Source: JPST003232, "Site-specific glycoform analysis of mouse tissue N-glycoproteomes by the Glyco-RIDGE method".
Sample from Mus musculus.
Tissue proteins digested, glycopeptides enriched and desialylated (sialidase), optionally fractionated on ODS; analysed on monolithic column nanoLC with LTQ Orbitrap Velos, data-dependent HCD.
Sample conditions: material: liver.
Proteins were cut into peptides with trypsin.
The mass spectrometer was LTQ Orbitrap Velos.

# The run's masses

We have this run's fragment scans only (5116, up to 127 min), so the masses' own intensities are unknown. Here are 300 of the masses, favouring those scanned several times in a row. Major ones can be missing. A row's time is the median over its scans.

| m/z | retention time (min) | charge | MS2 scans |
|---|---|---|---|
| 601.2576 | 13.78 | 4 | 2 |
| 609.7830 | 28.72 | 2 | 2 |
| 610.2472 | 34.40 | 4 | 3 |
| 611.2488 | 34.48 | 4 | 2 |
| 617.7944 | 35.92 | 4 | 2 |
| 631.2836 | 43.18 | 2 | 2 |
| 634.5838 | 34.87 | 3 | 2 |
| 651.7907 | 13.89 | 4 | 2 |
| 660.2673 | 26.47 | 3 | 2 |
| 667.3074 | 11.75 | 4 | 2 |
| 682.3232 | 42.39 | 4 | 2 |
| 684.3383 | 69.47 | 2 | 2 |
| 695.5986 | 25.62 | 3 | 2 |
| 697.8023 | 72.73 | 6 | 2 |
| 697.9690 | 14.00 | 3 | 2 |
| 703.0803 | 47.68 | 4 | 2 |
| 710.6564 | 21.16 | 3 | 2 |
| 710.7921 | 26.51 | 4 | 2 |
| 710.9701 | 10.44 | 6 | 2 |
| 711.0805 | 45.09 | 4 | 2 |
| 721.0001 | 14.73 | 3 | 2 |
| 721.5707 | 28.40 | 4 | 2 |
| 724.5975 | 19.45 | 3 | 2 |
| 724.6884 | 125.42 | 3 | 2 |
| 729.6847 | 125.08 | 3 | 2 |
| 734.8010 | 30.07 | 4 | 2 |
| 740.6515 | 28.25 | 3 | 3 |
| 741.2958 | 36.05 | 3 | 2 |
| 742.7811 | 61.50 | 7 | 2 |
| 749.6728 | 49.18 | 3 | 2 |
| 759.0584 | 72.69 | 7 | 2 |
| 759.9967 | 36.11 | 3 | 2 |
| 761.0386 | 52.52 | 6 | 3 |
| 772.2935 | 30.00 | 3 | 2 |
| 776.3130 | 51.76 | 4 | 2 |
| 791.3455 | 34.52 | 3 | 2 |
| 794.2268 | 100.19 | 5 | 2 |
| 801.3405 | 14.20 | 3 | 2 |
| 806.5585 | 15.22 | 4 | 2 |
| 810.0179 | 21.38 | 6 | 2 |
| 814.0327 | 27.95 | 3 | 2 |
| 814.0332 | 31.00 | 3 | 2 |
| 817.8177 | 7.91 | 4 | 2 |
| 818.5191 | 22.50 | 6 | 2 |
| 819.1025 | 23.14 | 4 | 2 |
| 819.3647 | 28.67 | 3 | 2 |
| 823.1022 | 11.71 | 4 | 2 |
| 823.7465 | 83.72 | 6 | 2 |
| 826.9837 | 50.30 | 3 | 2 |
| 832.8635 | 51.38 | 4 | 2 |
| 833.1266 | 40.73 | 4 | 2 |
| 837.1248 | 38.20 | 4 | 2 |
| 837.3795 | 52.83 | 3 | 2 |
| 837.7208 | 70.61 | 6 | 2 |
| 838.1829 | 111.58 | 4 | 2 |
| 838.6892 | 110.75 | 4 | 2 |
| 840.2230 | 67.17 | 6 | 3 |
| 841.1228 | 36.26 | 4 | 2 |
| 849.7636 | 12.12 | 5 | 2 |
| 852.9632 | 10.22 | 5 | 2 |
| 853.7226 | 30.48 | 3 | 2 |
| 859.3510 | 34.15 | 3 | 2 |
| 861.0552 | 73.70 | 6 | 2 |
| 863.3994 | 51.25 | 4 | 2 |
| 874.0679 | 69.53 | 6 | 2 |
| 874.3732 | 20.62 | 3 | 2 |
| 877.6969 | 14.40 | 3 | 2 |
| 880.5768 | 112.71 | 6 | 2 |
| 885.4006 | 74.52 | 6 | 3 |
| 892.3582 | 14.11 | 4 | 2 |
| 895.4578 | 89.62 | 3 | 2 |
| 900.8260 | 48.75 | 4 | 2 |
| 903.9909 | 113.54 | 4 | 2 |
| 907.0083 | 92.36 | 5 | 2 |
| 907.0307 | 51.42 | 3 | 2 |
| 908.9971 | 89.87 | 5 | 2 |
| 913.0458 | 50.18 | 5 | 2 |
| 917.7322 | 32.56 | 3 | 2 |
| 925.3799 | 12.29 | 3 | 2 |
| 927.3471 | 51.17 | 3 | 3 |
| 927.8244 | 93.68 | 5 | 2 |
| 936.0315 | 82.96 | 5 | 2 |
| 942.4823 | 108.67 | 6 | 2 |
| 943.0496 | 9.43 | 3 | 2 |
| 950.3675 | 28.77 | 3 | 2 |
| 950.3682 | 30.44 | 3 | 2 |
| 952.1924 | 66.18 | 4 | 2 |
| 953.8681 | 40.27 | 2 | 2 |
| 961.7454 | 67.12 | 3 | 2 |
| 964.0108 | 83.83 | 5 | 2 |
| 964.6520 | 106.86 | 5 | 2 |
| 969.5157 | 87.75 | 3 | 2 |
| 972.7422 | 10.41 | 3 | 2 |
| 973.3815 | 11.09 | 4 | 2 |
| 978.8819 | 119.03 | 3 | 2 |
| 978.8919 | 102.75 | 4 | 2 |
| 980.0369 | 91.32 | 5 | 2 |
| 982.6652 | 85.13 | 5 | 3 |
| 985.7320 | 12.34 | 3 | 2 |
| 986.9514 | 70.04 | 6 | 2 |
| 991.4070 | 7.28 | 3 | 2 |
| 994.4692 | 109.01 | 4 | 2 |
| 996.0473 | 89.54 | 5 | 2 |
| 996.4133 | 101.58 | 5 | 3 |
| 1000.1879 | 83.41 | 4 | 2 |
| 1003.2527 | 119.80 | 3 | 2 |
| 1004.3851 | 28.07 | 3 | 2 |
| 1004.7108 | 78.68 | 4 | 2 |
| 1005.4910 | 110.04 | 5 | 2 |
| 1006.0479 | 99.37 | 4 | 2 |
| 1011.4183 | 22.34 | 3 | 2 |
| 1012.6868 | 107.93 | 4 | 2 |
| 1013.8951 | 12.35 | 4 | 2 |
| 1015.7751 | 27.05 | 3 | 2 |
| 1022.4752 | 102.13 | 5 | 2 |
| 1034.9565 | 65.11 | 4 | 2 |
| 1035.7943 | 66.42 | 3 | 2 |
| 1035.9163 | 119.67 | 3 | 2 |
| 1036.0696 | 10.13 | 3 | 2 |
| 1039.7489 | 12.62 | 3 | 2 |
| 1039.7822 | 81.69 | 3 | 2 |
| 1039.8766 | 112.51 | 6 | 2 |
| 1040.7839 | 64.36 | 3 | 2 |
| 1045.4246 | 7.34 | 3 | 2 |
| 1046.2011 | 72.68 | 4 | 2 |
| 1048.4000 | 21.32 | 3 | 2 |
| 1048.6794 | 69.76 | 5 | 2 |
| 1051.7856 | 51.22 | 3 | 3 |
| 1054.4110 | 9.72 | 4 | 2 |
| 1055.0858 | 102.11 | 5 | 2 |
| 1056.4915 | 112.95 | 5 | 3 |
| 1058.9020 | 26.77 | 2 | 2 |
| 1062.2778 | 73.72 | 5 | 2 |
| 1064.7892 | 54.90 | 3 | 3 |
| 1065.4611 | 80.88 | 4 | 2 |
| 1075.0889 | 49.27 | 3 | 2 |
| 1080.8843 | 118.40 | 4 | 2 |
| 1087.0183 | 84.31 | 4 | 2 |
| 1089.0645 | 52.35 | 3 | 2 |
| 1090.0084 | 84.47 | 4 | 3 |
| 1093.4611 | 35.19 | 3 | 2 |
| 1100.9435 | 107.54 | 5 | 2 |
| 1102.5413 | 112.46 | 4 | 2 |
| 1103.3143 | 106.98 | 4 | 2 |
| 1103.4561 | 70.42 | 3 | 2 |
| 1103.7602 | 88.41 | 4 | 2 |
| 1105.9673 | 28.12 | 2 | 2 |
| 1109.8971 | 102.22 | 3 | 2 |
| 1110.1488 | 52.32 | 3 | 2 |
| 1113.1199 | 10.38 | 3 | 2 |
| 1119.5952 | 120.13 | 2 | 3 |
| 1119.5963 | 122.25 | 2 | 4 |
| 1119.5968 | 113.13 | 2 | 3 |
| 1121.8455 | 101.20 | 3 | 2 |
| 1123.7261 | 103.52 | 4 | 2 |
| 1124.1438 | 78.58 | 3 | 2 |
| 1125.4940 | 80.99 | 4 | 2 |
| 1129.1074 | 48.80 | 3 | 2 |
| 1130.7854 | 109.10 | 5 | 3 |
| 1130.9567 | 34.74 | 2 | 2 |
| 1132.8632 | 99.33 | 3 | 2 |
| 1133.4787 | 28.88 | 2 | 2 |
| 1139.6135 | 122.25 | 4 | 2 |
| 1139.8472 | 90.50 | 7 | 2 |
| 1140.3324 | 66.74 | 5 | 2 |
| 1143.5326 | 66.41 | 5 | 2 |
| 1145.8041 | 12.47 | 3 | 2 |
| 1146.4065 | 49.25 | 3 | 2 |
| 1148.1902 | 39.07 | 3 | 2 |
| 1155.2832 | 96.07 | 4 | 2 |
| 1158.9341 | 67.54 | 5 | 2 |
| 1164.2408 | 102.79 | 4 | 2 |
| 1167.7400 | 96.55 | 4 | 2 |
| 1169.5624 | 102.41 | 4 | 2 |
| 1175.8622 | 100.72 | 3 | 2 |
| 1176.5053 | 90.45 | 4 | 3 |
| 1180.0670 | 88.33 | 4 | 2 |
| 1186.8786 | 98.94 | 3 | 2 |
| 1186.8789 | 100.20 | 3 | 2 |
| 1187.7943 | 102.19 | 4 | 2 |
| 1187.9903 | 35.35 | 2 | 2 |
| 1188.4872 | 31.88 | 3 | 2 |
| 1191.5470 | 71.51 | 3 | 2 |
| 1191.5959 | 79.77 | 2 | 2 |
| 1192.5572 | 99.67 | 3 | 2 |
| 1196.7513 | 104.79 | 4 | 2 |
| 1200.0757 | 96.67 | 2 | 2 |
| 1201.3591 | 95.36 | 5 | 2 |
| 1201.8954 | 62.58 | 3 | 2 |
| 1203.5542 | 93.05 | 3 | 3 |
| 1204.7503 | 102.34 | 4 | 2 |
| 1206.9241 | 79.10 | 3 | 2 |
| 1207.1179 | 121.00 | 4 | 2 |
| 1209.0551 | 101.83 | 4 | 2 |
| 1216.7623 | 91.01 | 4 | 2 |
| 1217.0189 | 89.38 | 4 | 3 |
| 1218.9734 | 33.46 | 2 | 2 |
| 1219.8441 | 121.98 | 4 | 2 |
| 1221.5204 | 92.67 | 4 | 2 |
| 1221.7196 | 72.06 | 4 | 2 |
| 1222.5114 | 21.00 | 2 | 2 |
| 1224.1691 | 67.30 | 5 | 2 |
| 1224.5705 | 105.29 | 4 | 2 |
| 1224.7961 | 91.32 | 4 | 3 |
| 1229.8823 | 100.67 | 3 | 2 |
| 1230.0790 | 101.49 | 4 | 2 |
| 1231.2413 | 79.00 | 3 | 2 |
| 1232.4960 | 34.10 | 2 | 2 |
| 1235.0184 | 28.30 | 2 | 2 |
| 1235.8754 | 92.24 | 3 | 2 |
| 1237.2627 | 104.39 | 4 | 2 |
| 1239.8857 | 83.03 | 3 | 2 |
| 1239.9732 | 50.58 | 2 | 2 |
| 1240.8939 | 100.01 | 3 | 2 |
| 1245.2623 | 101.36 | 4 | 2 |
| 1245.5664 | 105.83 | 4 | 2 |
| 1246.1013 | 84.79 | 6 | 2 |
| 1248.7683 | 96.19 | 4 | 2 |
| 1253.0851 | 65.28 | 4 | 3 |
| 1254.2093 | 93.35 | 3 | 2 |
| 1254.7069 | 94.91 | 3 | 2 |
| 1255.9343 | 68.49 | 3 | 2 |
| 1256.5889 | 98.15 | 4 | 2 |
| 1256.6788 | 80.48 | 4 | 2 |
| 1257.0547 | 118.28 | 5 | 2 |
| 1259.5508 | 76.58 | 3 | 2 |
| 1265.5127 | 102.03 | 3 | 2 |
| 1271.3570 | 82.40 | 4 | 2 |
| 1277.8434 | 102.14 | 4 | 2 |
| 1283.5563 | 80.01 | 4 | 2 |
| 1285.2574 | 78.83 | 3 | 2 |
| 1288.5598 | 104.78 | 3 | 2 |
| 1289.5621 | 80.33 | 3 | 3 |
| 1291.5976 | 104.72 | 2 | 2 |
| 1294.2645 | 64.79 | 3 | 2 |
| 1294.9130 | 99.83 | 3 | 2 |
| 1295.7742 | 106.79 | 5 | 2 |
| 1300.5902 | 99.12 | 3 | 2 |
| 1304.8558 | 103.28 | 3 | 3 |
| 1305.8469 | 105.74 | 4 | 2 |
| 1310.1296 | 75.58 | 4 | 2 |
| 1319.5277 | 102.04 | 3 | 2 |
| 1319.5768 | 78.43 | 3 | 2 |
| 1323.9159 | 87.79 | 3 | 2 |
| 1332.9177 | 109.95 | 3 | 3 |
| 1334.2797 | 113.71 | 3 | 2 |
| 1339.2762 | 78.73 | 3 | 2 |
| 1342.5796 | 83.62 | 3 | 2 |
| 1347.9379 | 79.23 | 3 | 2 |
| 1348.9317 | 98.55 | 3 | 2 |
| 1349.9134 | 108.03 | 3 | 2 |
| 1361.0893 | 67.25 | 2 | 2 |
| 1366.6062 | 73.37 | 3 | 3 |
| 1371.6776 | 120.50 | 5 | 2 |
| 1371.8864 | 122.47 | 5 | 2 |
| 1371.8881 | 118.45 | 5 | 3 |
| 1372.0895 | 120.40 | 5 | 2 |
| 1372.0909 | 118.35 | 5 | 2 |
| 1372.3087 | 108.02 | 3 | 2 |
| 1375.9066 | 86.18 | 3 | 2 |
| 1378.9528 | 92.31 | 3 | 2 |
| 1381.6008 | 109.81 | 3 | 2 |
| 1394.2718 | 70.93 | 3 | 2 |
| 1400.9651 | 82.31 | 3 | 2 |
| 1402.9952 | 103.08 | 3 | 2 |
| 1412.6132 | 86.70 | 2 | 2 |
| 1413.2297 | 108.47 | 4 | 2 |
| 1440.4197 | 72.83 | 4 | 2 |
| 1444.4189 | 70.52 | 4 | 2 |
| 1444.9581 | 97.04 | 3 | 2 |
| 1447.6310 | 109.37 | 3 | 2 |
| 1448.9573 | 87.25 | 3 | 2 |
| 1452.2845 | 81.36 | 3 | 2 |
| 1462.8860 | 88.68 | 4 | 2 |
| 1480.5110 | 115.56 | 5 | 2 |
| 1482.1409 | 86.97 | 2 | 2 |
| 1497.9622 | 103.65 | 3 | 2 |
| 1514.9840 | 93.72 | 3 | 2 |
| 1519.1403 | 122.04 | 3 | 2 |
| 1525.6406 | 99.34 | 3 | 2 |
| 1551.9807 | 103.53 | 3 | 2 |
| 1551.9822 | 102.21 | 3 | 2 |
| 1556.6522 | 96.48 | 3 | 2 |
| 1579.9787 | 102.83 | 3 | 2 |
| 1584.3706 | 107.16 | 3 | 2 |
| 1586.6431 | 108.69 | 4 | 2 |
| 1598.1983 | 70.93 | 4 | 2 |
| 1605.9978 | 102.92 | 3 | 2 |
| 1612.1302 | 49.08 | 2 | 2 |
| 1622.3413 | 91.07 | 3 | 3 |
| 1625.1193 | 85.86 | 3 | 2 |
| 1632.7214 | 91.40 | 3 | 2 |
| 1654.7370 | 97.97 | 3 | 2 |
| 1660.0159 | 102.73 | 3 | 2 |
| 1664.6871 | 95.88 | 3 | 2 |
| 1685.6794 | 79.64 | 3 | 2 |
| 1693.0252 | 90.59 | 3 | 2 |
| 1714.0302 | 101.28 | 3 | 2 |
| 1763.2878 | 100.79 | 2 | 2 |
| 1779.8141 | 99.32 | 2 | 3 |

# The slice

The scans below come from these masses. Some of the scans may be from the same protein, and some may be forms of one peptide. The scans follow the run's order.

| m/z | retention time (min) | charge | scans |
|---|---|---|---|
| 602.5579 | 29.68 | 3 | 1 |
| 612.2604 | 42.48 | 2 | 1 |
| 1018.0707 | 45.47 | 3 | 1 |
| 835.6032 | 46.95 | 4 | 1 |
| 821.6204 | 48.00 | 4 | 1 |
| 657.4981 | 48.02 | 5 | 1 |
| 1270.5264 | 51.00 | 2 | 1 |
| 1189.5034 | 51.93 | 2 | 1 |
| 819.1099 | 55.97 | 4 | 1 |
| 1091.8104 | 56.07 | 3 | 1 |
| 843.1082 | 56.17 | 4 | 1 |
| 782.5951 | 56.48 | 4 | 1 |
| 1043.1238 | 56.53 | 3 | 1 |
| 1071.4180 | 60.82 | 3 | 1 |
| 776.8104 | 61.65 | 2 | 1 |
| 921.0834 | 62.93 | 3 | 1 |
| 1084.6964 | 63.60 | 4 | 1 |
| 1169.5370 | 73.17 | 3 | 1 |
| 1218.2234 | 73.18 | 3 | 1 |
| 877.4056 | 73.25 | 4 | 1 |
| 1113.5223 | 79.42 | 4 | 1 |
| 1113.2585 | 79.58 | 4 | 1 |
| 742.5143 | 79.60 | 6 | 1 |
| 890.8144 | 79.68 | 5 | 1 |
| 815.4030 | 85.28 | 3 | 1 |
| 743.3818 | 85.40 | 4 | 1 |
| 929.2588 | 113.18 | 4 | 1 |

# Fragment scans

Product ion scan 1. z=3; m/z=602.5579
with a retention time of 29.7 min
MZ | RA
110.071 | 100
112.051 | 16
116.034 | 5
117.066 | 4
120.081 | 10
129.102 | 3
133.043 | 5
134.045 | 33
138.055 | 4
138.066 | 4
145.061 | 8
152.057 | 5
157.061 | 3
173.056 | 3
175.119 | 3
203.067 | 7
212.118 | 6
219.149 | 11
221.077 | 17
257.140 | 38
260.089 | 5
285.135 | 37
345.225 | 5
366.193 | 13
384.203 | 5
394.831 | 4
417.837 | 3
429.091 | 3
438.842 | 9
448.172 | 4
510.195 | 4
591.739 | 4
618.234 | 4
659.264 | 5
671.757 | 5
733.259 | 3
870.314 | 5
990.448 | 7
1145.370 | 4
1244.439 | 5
Best hit: HFVC[Carbamidomethyl]DHDRDC[Carbamidomethyl]ADGSD 99%
Fragment ions: imm. H 110.071; y1-H2O 116.034; GS-CO internal 117.066; imm. F 120.081; imm. C(cam) 133.043; y1 134.045; GS internal 145.061; DG internal 173.056; y2-H2O 203.067; y2 221.077; a2 257.140; y3-H2O 260.089; b2 285.135; b3-H2O 366.193; b3 384.203; b9^2 591.739; b5 659.264; b10^2 671.757

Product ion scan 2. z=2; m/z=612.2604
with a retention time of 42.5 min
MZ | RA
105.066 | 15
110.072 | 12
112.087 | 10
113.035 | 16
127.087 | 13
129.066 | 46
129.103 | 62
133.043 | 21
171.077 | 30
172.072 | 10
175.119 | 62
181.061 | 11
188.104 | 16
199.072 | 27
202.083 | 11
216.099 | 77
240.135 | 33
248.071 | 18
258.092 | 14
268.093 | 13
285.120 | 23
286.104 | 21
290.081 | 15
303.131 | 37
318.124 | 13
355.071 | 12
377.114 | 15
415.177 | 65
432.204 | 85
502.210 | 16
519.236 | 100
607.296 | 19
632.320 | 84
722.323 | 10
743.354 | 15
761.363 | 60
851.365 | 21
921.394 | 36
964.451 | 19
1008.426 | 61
Best hit: TNSC[Carbamidomethyl]ELSPC[Carbamidomethyl]R 99%
Fragment ions: imm. R-NH3 112.087; imm. C(cam) 133.043; y1 175.119; a2 188.104; b2-NH3 199.072; NS internal 202.083; b2 216.099; SC[Carbamidomethyl] internal 248.071; PC[Carbamidomethyl] internal 258.092; b3-H2O 285.120; b3-NH3 286.104; C[Carbamidomethyl]E internal 290.081; b3 303.131; y2-NH3 318.124; SC[Carbamidomethyl]E internal 377.114; y3-NH3 415.177; y3 432.204; y4-NH3 502.210; y4 519.236; y5 632.320; y6-H2O 743.354; y6 761.363; y7 921.394; y8 1008.426

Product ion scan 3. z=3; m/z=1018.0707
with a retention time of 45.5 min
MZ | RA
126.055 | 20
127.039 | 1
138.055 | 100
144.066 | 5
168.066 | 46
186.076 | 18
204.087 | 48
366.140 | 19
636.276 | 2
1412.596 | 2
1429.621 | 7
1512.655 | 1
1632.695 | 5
Best hit: unassigned

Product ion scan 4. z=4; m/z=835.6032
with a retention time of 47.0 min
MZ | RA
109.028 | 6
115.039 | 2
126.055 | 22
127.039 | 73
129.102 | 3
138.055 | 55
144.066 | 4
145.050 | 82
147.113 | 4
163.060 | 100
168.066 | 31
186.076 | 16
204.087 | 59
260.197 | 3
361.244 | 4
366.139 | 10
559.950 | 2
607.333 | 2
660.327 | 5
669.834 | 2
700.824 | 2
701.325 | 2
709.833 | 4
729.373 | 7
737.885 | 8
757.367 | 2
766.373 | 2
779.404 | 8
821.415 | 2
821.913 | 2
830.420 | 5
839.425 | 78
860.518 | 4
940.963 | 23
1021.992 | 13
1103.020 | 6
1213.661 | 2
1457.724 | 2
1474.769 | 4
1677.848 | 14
Best hit: FN[Glycan:HexNAc2Hex9]HTDRTLETLK 90%
Fragment ions: y1-H2O 129.102; oxonium HexNAc fragment 138.055; oxonium HexNAc fragment 144.066; y1 147.113; oxonium HexNAc-2H2O 168.066; oxonium HexNAc-H2O 186.076; oxonium HexNAc 204.087; y2 260.197; y3 361.244; oxonium HexHexNAc 366.139; Y1^3 559.950; y10^2 607.333; Y0^2 737.885; Y1^2 839.425; y7 860.518; Y2^2 940.963; Y3^2 1021.992; Y4^2 1103.020; y10 1213.661; Y0 1474.769; Y1 1677.848

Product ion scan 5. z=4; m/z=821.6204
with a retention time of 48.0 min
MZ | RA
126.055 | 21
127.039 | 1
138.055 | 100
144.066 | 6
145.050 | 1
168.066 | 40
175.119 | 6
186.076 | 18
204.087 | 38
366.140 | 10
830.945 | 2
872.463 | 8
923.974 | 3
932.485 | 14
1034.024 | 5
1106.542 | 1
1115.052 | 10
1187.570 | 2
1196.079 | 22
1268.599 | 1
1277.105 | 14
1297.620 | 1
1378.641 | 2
Best hit: no reliable match

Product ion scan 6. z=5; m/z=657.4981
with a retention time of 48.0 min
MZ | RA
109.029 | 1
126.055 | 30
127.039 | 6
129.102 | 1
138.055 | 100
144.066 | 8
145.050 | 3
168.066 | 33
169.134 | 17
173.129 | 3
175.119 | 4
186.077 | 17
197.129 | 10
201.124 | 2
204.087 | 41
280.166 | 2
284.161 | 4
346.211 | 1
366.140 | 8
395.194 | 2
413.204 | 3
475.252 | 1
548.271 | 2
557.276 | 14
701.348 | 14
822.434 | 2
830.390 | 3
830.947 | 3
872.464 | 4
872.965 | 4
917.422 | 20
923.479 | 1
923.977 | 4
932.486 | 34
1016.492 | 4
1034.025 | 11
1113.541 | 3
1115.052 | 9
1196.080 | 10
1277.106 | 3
Best hit: unknown

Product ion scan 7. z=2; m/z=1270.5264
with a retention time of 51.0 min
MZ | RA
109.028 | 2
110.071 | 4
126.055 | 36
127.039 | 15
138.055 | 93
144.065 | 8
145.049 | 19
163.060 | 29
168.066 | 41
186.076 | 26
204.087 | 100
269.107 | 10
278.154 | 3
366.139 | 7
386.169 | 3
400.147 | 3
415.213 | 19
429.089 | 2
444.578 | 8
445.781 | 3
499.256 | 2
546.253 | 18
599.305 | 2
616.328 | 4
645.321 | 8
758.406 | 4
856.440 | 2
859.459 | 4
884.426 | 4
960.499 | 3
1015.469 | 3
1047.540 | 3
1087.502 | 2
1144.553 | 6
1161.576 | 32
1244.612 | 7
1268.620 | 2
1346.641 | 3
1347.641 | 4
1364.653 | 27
Best hit: N[Glycan:HexNAc2Hex6]STTLVMHMK 90%
Fragment ions: imm. H 110.071; oxonium HexNAc fragment 138.055; oxonium HexNAc fragment 144.065; oxonium HexNAc-2H2O 168.066; oxonium HexNAc-H2O 186.076; oxonium HexNAc 204.087; MH internal 269.107; y2 278.154; oxonium HexHexNAc 366.139; b4-H2O 386.169; MHM internal 400.147; y3 415.213; b5-H2O 499.256; y4 546.253; b6-NH3 599.305; b6 616.328; y5 645.321; y6 758.406; a8 856.440; y7 859.459; b8 884.426; y8 960.499; b9 1015.469; y9 1047.540; Y0 1161.576; Y1 1364.653

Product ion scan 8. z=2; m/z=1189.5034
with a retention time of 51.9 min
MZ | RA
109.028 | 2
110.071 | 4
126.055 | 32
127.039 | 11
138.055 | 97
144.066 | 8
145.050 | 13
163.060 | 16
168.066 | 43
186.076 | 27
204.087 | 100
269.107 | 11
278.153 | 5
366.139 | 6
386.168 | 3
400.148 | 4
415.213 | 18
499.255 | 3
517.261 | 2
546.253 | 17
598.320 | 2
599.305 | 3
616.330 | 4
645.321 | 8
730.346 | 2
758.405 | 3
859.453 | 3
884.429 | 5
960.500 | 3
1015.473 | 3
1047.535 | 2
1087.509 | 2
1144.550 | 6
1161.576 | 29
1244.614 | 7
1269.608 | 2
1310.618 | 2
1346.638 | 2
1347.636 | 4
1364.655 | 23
Best hit: N[Glycan:HexNAc2Hex5]STTLVMHMK 90%
Fragment ions: imm. H 110.071; oxonium HexNAc fragment 138.055; oxonium HexNAc fragment 144.066; oxonium HexNAc-2H2O 168.066; oxonium HexNAc-H2O 186.076; oxonium HexNAc 204.087; MH internal 269.107; y2 278.153; oxonium HexHexNAc 366.139; b4-H2O 386.168; MHM internal 400.148; y3 415.213; b5-H2O 499.255; b5 517.261; y4 546.253; b6-H2O 598.320; b6-NH3 599.305; b6 616.330; y5 645.321; b7-NH3 730.346; y6 758.405; y7 859.453; b8 884.429; y8 960.500; b9 1015.473; y9 1047.535; Y0 1161.576; Y1 1364.655

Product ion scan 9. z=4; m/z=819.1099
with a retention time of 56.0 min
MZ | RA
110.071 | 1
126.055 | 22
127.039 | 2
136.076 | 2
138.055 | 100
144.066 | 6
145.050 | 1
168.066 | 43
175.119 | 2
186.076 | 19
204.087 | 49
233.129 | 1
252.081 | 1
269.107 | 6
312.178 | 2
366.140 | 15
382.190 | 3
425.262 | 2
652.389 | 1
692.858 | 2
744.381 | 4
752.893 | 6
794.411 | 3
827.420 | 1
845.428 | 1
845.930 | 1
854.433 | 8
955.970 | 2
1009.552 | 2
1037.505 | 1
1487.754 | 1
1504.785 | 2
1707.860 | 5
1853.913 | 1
Best hit: MHLN[Glycan:HexNAc4Hex5Fuc1]GSNVQVLHR 90%
Fragment ions: imm. H 110.071; oxonium HexNAc fragment 138.055; oxonium HexNAc fragment 144.066; oxonium HexNAc-2H2O 168.066; y1 175.119; oxonium HexNAc-H2O 186.076; oxonium HexNAc 204.087; b2 269.107; y2 312.178; oxonium HexHexNAc 366.140; b3 382.190; y3 425.262; y5 652.389; Y0^2 752.893; Y1^2 854.433; Y2^2 955.970; y9 1009.552; Y0 1504.785; Y1 1707.860; Y1+Fuc 1853.913

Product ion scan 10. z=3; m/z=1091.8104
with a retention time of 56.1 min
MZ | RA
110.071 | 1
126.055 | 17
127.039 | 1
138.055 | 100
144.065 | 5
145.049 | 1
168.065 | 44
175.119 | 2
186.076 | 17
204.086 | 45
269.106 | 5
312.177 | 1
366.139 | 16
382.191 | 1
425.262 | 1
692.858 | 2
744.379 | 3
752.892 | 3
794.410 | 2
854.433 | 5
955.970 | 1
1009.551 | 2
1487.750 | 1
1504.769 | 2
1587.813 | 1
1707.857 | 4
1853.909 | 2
Best hit: MHLN[Glycan:HexNAc4Hex5Fuc1]GSNVQVLHR 90%
Fragment ions: imm. H 110.071; oxonium HexNAc fragment 138.055; oxonium HexNAc fragment 144.065; oxonium HexNAc-2H2O 168.065; y1 175.119; oxonium HexNAc-H2O 186.076; oxonium HexNAc 204.086; b2 269.106; y2 312.177; oxonium HexHexNAc 366.139; b3 382.191; y3 425.262; Y0^2 752.892; Y1^2 854.433; Y2^2 955.970; y9 1009.551; Y0 1504.769; Y1 1707.857; Y1+Fuc 1853.909

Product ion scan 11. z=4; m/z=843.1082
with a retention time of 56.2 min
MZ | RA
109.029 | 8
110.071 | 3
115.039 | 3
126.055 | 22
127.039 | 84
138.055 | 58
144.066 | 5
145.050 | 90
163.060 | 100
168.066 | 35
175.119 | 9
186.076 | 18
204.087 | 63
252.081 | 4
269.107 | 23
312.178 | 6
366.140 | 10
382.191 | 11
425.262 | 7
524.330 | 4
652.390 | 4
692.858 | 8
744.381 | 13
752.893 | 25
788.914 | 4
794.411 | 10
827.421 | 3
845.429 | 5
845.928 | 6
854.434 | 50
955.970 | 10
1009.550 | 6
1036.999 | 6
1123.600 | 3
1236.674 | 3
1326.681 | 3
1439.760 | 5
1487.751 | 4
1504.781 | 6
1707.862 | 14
Best hit: MHLN[Glycan:HexNAc2Hex9]GSNVQVLHR 90%
Fragment ions: imm. H 110.071; oxonium HexNAc fragment 138.055; oxonium HexNAc fragment 144.066; oxonium HexNAc-2H2O 168.066; y1 175.119; oxonium HexNAc-H2O 186.076; oxonium HexNAc 204.087; b2 269.107; y2 312.178; oxonium HexHexNAc 366.140; b3 382.191; y3 425.262; y4 524.330; y5 652.390; Y0^2 752.893; Y1^2 854.434; Y2^2 955.970; y9 1009.550; Y3^2 1036.999; y10 1123.600; y11 1236.674; Y0 1504.781; Y1 1707.862

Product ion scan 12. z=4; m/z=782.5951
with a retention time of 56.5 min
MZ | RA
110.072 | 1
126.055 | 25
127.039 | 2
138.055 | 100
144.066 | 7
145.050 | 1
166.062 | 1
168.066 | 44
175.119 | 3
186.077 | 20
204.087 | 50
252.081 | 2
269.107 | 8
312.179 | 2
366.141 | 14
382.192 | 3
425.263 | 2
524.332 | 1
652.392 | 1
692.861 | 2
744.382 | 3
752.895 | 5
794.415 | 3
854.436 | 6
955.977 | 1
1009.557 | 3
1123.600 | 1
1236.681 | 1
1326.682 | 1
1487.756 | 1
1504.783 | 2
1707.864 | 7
Best hit: MHLN[Glycan:HexNAc4Hex5]GSNVQVLHR 90%
Fragment ions: imm. H 110.072; oxonium HexNAc fragment 138.055; oxonium HexNAc fragment 144.066; oxonium HexNAc-2H2O 168.066; y1 175.119; oxonium HexNAc-H2O 186.077; oxonium HexNAc 204.087; b2 269.107; y2 312.179; oxonium HexHexNAc 366.141; b3 382.192; y3 425.263; y4 524.332; y5 652.392; Y0^2 752.895; Y1^2 854.436; Y2^2 955.977; y9 1009.557; y10 1123.600; y11 1236.681; Y0 1504.783; Y1 1707.864

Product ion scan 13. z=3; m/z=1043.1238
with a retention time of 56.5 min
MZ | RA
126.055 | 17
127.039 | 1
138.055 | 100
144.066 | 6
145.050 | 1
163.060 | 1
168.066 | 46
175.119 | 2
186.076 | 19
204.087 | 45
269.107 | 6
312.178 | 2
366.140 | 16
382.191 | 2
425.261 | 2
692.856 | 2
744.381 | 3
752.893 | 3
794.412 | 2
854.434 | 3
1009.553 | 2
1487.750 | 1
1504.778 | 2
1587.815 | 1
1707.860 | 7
Best hit: MHLN[Glycan:HexNAc4Hex5]GSNVQVLHR 90%
Fragment ions: oxonium HexNAc fragment 138.055; oxonium HexNAc fragment 144.066; oxonium HexNAc-2H2O 168.066; y1 175.119; oxonium HexNAc-H2O 186.076; oxonium HexNAc 204.087; b2 269.107; y2 312.178; oxonium HexHexNAc 366.140; b3 382.191; y3 425.261; Y0^2 752.893; Y1^2 854.434; y9 1009.553; Y0 1504.778; Y1 1707.860

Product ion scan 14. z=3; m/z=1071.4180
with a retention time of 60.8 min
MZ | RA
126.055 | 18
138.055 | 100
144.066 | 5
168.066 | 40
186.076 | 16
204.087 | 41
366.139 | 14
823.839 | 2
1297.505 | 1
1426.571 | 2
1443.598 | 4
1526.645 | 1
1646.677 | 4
Best hit: unassigned

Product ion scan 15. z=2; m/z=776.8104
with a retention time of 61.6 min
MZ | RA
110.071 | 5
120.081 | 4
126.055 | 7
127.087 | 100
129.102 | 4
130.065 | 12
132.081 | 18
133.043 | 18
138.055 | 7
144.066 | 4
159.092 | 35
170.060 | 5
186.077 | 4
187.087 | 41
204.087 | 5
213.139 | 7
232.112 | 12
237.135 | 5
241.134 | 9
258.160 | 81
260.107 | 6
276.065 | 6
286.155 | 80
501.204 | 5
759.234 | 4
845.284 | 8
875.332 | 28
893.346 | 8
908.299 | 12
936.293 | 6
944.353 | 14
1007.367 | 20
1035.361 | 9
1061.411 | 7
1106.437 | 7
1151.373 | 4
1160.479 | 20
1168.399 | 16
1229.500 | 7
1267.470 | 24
Best hit: VWVC[Carbamidomethyl]DRDNDC[Carbamidomethyl]VD 80%; something unlisted 20%
Fragment ions: imm. C(cam) 133.043; imm. W 159.092; VC[Carbamidomethyl]-CO internal 232.112; a2 258.160; VC[Carbamidomethyl] internal 260.107; C[Carbamidomethyl]D internal 276.065; b2 286.155; DRDN internal 501.204; y7-H2O 875.332; y7 893.346; y9-NH3 1151.373; b9 1160.479; y9 1168.399; y10 1267.470

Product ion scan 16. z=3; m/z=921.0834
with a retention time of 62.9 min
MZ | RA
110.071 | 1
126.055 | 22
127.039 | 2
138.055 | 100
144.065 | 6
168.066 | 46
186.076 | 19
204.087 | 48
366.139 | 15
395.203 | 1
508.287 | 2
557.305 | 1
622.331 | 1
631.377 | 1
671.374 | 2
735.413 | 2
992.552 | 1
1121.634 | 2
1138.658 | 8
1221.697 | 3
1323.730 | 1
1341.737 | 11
Best hit: GVTHLN[Glycan:HexNAc4Hex5]ISGLK 90%
Fragment ions: imm. H 110.071; oxonium HexNAc fragment 138.055; oxonium HexNAc fragment 144.065; oxonium HexNAc-2H2O 168.066; oxonium HexNAc-H2O 186.076; oxonium HexNAc 204.087; oxonium HexHexNAc 366.139; b4 395.203; b5 508.287; b6 622.331; y6 631.377; Y1^2 671.374; b7 735.413; b10 992.552; Y0 1138.658; Y1 1341.737

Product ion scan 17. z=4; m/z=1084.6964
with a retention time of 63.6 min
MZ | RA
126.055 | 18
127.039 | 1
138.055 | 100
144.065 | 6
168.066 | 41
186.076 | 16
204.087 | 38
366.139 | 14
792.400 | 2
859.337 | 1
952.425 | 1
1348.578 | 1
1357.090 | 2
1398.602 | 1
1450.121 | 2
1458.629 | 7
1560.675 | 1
Best hit: unknown

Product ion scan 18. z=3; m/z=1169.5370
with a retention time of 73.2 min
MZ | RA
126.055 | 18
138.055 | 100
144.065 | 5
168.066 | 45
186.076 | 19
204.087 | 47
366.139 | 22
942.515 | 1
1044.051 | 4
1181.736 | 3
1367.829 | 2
Best hit: no reliable match

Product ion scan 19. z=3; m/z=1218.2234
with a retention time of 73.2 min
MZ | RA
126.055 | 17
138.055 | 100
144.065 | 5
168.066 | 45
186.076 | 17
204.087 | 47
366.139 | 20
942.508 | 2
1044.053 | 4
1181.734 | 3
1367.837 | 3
Best hit: no peptide assigned

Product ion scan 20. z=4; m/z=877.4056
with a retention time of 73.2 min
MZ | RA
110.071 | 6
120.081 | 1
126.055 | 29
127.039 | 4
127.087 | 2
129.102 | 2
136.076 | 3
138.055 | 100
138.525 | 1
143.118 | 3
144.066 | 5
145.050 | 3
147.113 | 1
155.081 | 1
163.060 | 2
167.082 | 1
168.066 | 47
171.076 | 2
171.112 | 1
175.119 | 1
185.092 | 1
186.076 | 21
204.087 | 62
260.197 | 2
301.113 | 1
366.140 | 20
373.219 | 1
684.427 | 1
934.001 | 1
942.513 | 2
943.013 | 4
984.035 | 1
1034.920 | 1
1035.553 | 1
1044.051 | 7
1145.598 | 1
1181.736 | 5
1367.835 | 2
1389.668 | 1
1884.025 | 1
Best hit: DN[Glycan:HexNAc4Hex5]ATDSVPLRTGIGVQLK 90%
Fragment ions: y1-H2O 129.102; oxonium HexNAc fragment 138.055; GI-CO internal 143.118; oxonium HexNAc fragment 144.066; y1 147.113; oxonium HexNAc-2H2O 168.066; GI internal 171.112; oxonium HexNAc-H2O 186.076; oxonium HexNAc 204.087; y2 260.197; b3 301.113; oxonium HexHexNAc 366.140; y13^2 684.427; Y0^2 942.513; Y0^2 13C 943.013; Y1^2 1044.051; Y2^2 1145.598; y11 1181.736; y13 1367.835; Y0 1884.025

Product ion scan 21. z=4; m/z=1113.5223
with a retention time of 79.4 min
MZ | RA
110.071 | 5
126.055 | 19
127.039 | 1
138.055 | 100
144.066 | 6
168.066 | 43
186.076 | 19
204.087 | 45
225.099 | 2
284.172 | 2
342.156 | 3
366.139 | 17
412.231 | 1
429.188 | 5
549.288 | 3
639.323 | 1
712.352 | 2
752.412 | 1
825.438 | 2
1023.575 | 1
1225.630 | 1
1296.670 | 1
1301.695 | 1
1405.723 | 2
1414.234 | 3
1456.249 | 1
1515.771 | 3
Best hit: FGHSPLIN[Glycan:HexNAc4Hex5]LTGGLSHASDVVLYHQHK at M+1 90%
Fragment ions: imm. H 110.071; oxonium HexNAc fragment 138.055; oxonium HexNAc fragment 144.066; oxonium HexNAc-2H2O 168.066; oxonium HexNAc-H2O 186.076; oxonium HexNAc 204.087; HS internal 225.099; y2 284.172; b3 342.156; oxonium HexHexNAc 366.139; y3 412.231; b4 429.188; y4 549.288; b6 639.323; y5 712.352; b7 752.412; y6 825.438; y8 1023.575; y10 1225.630; y11 1296.670; Y0^2 1414.234; Y1^2 1515.771

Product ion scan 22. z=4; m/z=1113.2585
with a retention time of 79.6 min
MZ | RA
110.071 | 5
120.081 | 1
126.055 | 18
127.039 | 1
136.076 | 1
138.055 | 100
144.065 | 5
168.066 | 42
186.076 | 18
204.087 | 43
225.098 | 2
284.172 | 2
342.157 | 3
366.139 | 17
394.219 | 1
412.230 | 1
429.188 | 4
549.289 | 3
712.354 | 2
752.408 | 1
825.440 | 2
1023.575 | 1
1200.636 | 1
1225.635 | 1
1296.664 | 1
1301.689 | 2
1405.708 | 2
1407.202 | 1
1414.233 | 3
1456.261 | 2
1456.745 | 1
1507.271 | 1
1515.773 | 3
Best hit: FGHSPLINLTGGLSHASDVVLYHQHK plus an N-glycan near 1623 Da; its composition is open 90%
Fragment ions: imm. H 110.071; imm. F 120.081; imm. Y 136.076; oxonium HexNAc fragment 138.055; oxonium HexNAc fragment 144.065; oxonium HexNAc-2H2O 168.066; oxonium HexNAc-H2O 186.076; oxonium HexNAc 204.087; HS internal 225.098; y2 284.172; b3 342.157; oxonium HexHexNAc 366.139; y3-H2O 394.219; y3 412.230; b4 429.188; y4 549.289; y5 712.354; b7 752.408; y6 825.440; y8 1023.575; y10 1225.635; y11 1296.664; Y0^2 1414.233; Y1^2 1515.773

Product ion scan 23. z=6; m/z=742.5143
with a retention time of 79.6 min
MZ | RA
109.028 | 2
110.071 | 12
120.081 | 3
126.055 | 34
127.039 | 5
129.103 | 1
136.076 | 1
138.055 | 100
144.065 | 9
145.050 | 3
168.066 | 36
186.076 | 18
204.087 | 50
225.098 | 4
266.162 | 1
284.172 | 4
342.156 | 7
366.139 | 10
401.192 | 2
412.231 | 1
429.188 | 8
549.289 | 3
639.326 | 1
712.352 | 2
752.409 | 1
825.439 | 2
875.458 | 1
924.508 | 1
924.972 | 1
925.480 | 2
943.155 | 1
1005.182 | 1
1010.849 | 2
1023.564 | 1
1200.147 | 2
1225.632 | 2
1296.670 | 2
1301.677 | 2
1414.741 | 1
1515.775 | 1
Best hit: FGHSPLIN[Glycan:HexNAc4Hex5]LTGGLSHASDVVLYHQHK 90%
Fragment ions: imm. H 110.071; imm. F 120.081; y1-H2O 129.103; imm. Y 136.076; oxonium HexNAc fragment 138.055; oxonium HexNAc fragment 144.065; oxonium HexNAc-2H2O 168.066; oxonium HexNAc-H2O 186.076; oxonium HexNAc 204.087; HS internal 225.098; y2-H2O 266.162; y2 284.172; b3 342.156; oxonium HexHexNAc 366.139; a4 401.192; y3 412.231; b4 429.188; y4 549.289; b6 639.326; y5 712.352; b7 752.409; y6 825.439; y7 924.508; y17^2 924.972; y17^2 13C 925.480; Y0^3 943.155; Y1^3 1010.849; y22^2 1200.147; y10 1225.632; y11 1296.670; Y1^2 1515.775

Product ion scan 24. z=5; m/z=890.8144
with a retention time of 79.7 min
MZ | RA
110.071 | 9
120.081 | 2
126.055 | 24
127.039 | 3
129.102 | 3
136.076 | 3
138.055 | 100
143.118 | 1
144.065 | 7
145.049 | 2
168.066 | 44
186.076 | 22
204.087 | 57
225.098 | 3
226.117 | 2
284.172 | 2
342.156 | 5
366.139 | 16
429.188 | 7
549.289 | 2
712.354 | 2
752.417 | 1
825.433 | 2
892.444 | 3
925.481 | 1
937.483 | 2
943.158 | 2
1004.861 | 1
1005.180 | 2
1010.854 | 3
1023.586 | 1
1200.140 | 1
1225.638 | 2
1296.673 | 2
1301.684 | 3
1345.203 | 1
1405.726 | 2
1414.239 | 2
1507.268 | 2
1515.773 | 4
Best hit: FGHSPLIN[Glycan:HexNAc4Hex5]LTGGLSHASDVVLYHQHK 90%
Fragment ions: imm. H 110.071; imm. F 120.081; y1-H2O 129.102; imm. Y 136.076; oxonium HexNAc fragment 138.055; oxonium HexNAc fragment 144.065; oxonium HexNAc-2H2O 168.066; oxonium HexNAc-H2O 186.076; oxonium HexNAc 204.087; HS internal 225.098; y2 284.172; b3 342.156; oxonium HexHexNAc 366.139; b4 429.188; y4 549.289; y5 712.354; b7 752.417; y6 825.433; Y0^3 943.158; Y1^3 1010.854; y8 1023.586; y22^2 1200.140; y10 1225.638; y11 1296.673; Y0^2 1414.239; Y1^2 1515.773

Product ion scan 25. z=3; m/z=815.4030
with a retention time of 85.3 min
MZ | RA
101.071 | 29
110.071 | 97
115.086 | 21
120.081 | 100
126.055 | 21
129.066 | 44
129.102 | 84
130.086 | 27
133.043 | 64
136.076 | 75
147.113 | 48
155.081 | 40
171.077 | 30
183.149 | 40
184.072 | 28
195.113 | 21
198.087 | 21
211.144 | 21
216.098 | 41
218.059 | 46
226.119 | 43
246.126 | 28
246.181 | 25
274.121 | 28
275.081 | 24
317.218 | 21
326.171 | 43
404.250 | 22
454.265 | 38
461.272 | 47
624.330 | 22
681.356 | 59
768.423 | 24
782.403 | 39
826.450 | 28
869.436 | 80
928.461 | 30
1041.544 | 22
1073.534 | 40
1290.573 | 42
Best hit: GASPLDKVC[Carbamidomethyl]LIGC[Carbamidomethyl]GFSTGYGSAVK 99%
Fragment ions: a2 101.071; imm. F 120.081; b2 129.066; y1-H2O 129.102; y1-NH3 130.086; imm. C(cam) 133.043; imm. Y 136.076; y1 147.113; PL-CO internal 183.149; b3-H2O 198.087; PL internal 211.144; b3 216.098; GC[Carbamidomethyl] internal 218.059; C[Carbamidomethyl]L-CO internal 246.126; y2 246.181; C[Carbamidomethyl]L internal 274.121; GC[Carbamidomethyl]G internal 275.081; y3 317.218; PLD internal 326.171; y4 404.250; PLDK internal 454.265; y5 461.272; y6 624.330; y7 681.356; b8 768.423; y8 782.403; y9 869.436; b9 928.461; b10 1041.544; y11 1073.534; y13 1290.573

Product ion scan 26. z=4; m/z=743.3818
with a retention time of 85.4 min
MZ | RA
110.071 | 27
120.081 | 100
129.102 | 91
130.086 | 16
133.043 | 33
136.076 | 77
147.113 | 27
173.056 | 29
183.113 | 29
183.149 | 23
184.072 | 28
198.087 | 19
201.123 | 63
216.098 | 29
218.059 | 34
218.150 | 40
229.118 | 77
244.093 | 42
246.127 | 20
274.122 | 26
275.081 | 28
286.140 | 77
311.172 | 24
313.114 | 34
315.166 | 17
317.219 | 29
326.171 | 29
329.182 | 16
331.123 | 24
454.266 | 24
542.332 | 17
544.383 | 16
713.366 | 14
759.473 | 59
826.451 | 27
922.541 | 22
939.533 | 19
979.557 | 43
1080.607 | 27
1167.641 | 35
Best hit: IDGASPLDKVC[Carbamidomethyl]LIGC[Carbamidomethyl]GFSTGYGSAVKVAK 90%
Fragment ions: imm. F 120.081; y1-H2O 129.102; y1-NH3 130.086; imm. C(cam) 133.043; imm. Y 136.076; y1 147.113; DG internal 173.056; GAS-H2O internal 198.087; a2 201.123; GAS internal 216.098; GC[Carbamidomethyl] internal 218.059; y2 218.150; b2 229.118; DGA internal 244.093; C[Carbamidomethyl]L-CO internal 246.127; C[Carbamidomethyl]L internal 274.122; GC[Carbamidomethyl]G internal 275.081; b3 286.140; GSAV internal 315.166; y3 317.219; PLD internal 326.171; DGAS internal 331.123; PLDK internal 454.266; y5 544.383; PLDKVC[Carbamidomethyl] internal 713.366; y8 759.473; y9 922.541; y10 979.557; y11 1080.607; y12 1167.641

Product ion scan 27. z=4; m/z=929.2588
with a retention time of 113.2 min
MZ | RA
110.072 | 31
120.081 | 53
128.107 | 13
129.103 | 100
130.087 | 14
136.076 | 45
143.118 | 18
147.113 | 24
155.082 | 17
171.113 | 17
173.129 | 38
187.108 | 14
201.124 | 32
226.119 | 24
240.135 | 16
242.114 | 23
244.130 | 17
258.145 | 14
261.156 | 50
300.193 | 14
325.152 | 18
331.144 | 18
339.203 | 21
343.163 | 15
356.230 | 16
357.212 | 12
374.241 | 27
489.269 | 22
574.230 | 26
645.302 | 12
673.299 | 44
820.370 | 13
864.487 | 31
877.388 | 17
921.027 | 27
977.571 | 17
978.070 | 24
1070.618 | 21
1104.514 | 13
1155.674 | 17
Best hit: VTPGSTC[Carbamidomethyl]AVFGLGGVGLSVIIGC[Carbamidomethyl]KAAGAARIIAVDINK at M+1 90%
Fragment ions: imm. F 120.081; y1-H2O 129.103; y1-NH3 130.087; AV-CO internal 143.118; y1 147.113; PG internal 155.082; AV internal 171.113; a2 173.129; SV internal 187.108; b2 201.124; GLS-H2O internal 240.135; PGS internal 242.114; y2-NH3 244.130; GLS internal 258.145; y2 261.156; LSV internal 300.193; C[Carbamidomethyl]AV internal 331.144; DIN internal 343.163; y3-H2O 356.230; y3-NH3 357.212; y3 374.241; y4 489.269; PGSTC[Carbamidomethyl]A internal 574.230; y17^2 864.487; y18^2 921.027; y19^2 977.571; y19^2 13C 978.070; y21^2 1070.618; y23^2 1155.674

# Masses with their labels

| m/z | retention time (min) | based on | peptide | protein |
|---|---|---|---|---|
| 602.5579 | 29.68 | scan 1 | HFVC[Carbamidomethyl]DHDRDC[Carbamidomethyl]ADGSD | Lrp1 |
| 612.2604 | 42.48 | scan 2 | TNSC[Carbamidomethyl]ELSPC[Carbamidomethyl]R | Lrp1 |
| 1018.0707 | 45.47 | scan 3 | no label | - |
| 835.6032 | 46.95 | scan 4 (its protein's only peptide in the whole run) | FN[Glycan:HexNAc2Hex9]HTDRTLETLK | Txndc15 (rests on one peptide) |
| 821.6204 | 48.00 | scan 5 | no label | - |
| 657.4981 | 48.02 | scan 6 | no label | - |
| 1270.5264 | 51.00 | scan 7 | N[Glycan:HexNAc2Hex6]STTLVMHMK | Lrp1 |
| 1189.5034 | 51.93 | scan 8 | N[Glycan:HexNAc2Hex5]STTLVMHMK | Lrp1 |
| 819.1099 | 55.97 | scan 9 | MHLN[Glycan:HexNAc4Hex5Fuc1]GSNVQVLHR | Lrp1 |
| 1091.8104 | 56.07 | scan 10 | MHLN[Glycan:HexNAc4Hex5Fuc1]GSNVQVLHR | Lrp1 |
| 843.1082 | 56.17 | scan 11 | MHLN[Glycan:HexNAc2Hex9]GSNVQVLHR | Lrp1 |
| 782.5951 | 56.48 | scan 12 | MHLN[Glycan:HexNAc4Hex5]GSNVQVLHR | Lrp1 |
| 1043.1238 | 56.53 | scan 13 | MHLN[Glycan:HexNAc4Hex5]GSNVQVLHR | Lrp1 |
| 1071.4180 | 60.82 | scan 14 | no label | - |
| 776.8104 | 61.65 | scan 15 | VWVC[Carbamidomethyl]DRDNDC[Carbamidomethyl]VD (uncertain) | Lrp1, if the peptide is right |
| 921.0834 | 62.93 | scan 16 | GVTHLN[Glycan:HexNAc4Hex5]ISGLK | Lrp1 |
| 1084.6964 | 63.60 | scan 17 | no label | - |
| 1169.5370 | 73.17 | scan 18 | no label | - |
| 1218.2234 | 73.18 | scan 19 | no label | - |
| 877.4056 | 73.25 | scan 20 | DN[Glycan:HexNAc4Hex5]ATDSVPLRTGIGVQLK | Lrp1 |
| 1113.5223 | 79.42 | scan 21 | FGHSPLIN[Glycan:HexNAc4Hex5]LTGGLSHASDVVLYHQHK at M+1 | Lrp1 |
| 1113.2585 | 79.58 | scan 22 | FGHSPLINLTGGLSHASDVVLYHQHK with an N-glycan of about 1623 Da, composition not settled | Lrp1 |
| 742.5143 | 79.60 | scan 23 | FGHSPLIN[Glycan:HexNAc4Hex5]LTGGLSHASDVVLYHQHK | Lrp1 |
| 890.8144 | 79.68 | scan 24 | FGHSPLIN[Glycan:HexNAc4Hex5]LTGGLSHASDVVLYHQHK | Lrp1 |
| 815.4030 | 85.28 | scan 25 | GASPLDKVC[Carbamidomethyl]LIGC[Carbamidomethyl]GFSTGYGSAVK | Adh1 |
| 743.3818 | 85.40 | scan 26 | IDGASPLDKVC[Carbamidomethyl]LIGC[Carbamidomethyl]GFSTGYGSAVKVAK | Adh1 |
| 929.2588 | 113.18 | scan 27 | VTPGSTC[Carbamidomethyl]AVFGLGGVGLSVIIGC[Carbamidomethyl]KAAGAARIIAVDINK at M+1 | Adh1 |

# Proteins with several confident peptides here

- Scans 1, 2, 7, 8, 9, 10, 11, 12, 13, 16, 20, 21, 22, 23 and 24: 7 peptides of Prolow-density lipoprotein receptor-related protein 1 (Lrp1, Q91ZX7). These scans cover residues 1826-1835, 2127-2144, 2475-2484, 2835-2849, 3087-3099, 3949-3959 and 4119-4144 of its 4545 residues. Scan 15 may belong here too.
- Scans 25, 26 and 27: 3 peptides of Alcohol dehydrogenase 1 (Adh1, P00329). These scans cover residues 161-227 of its 375 residues.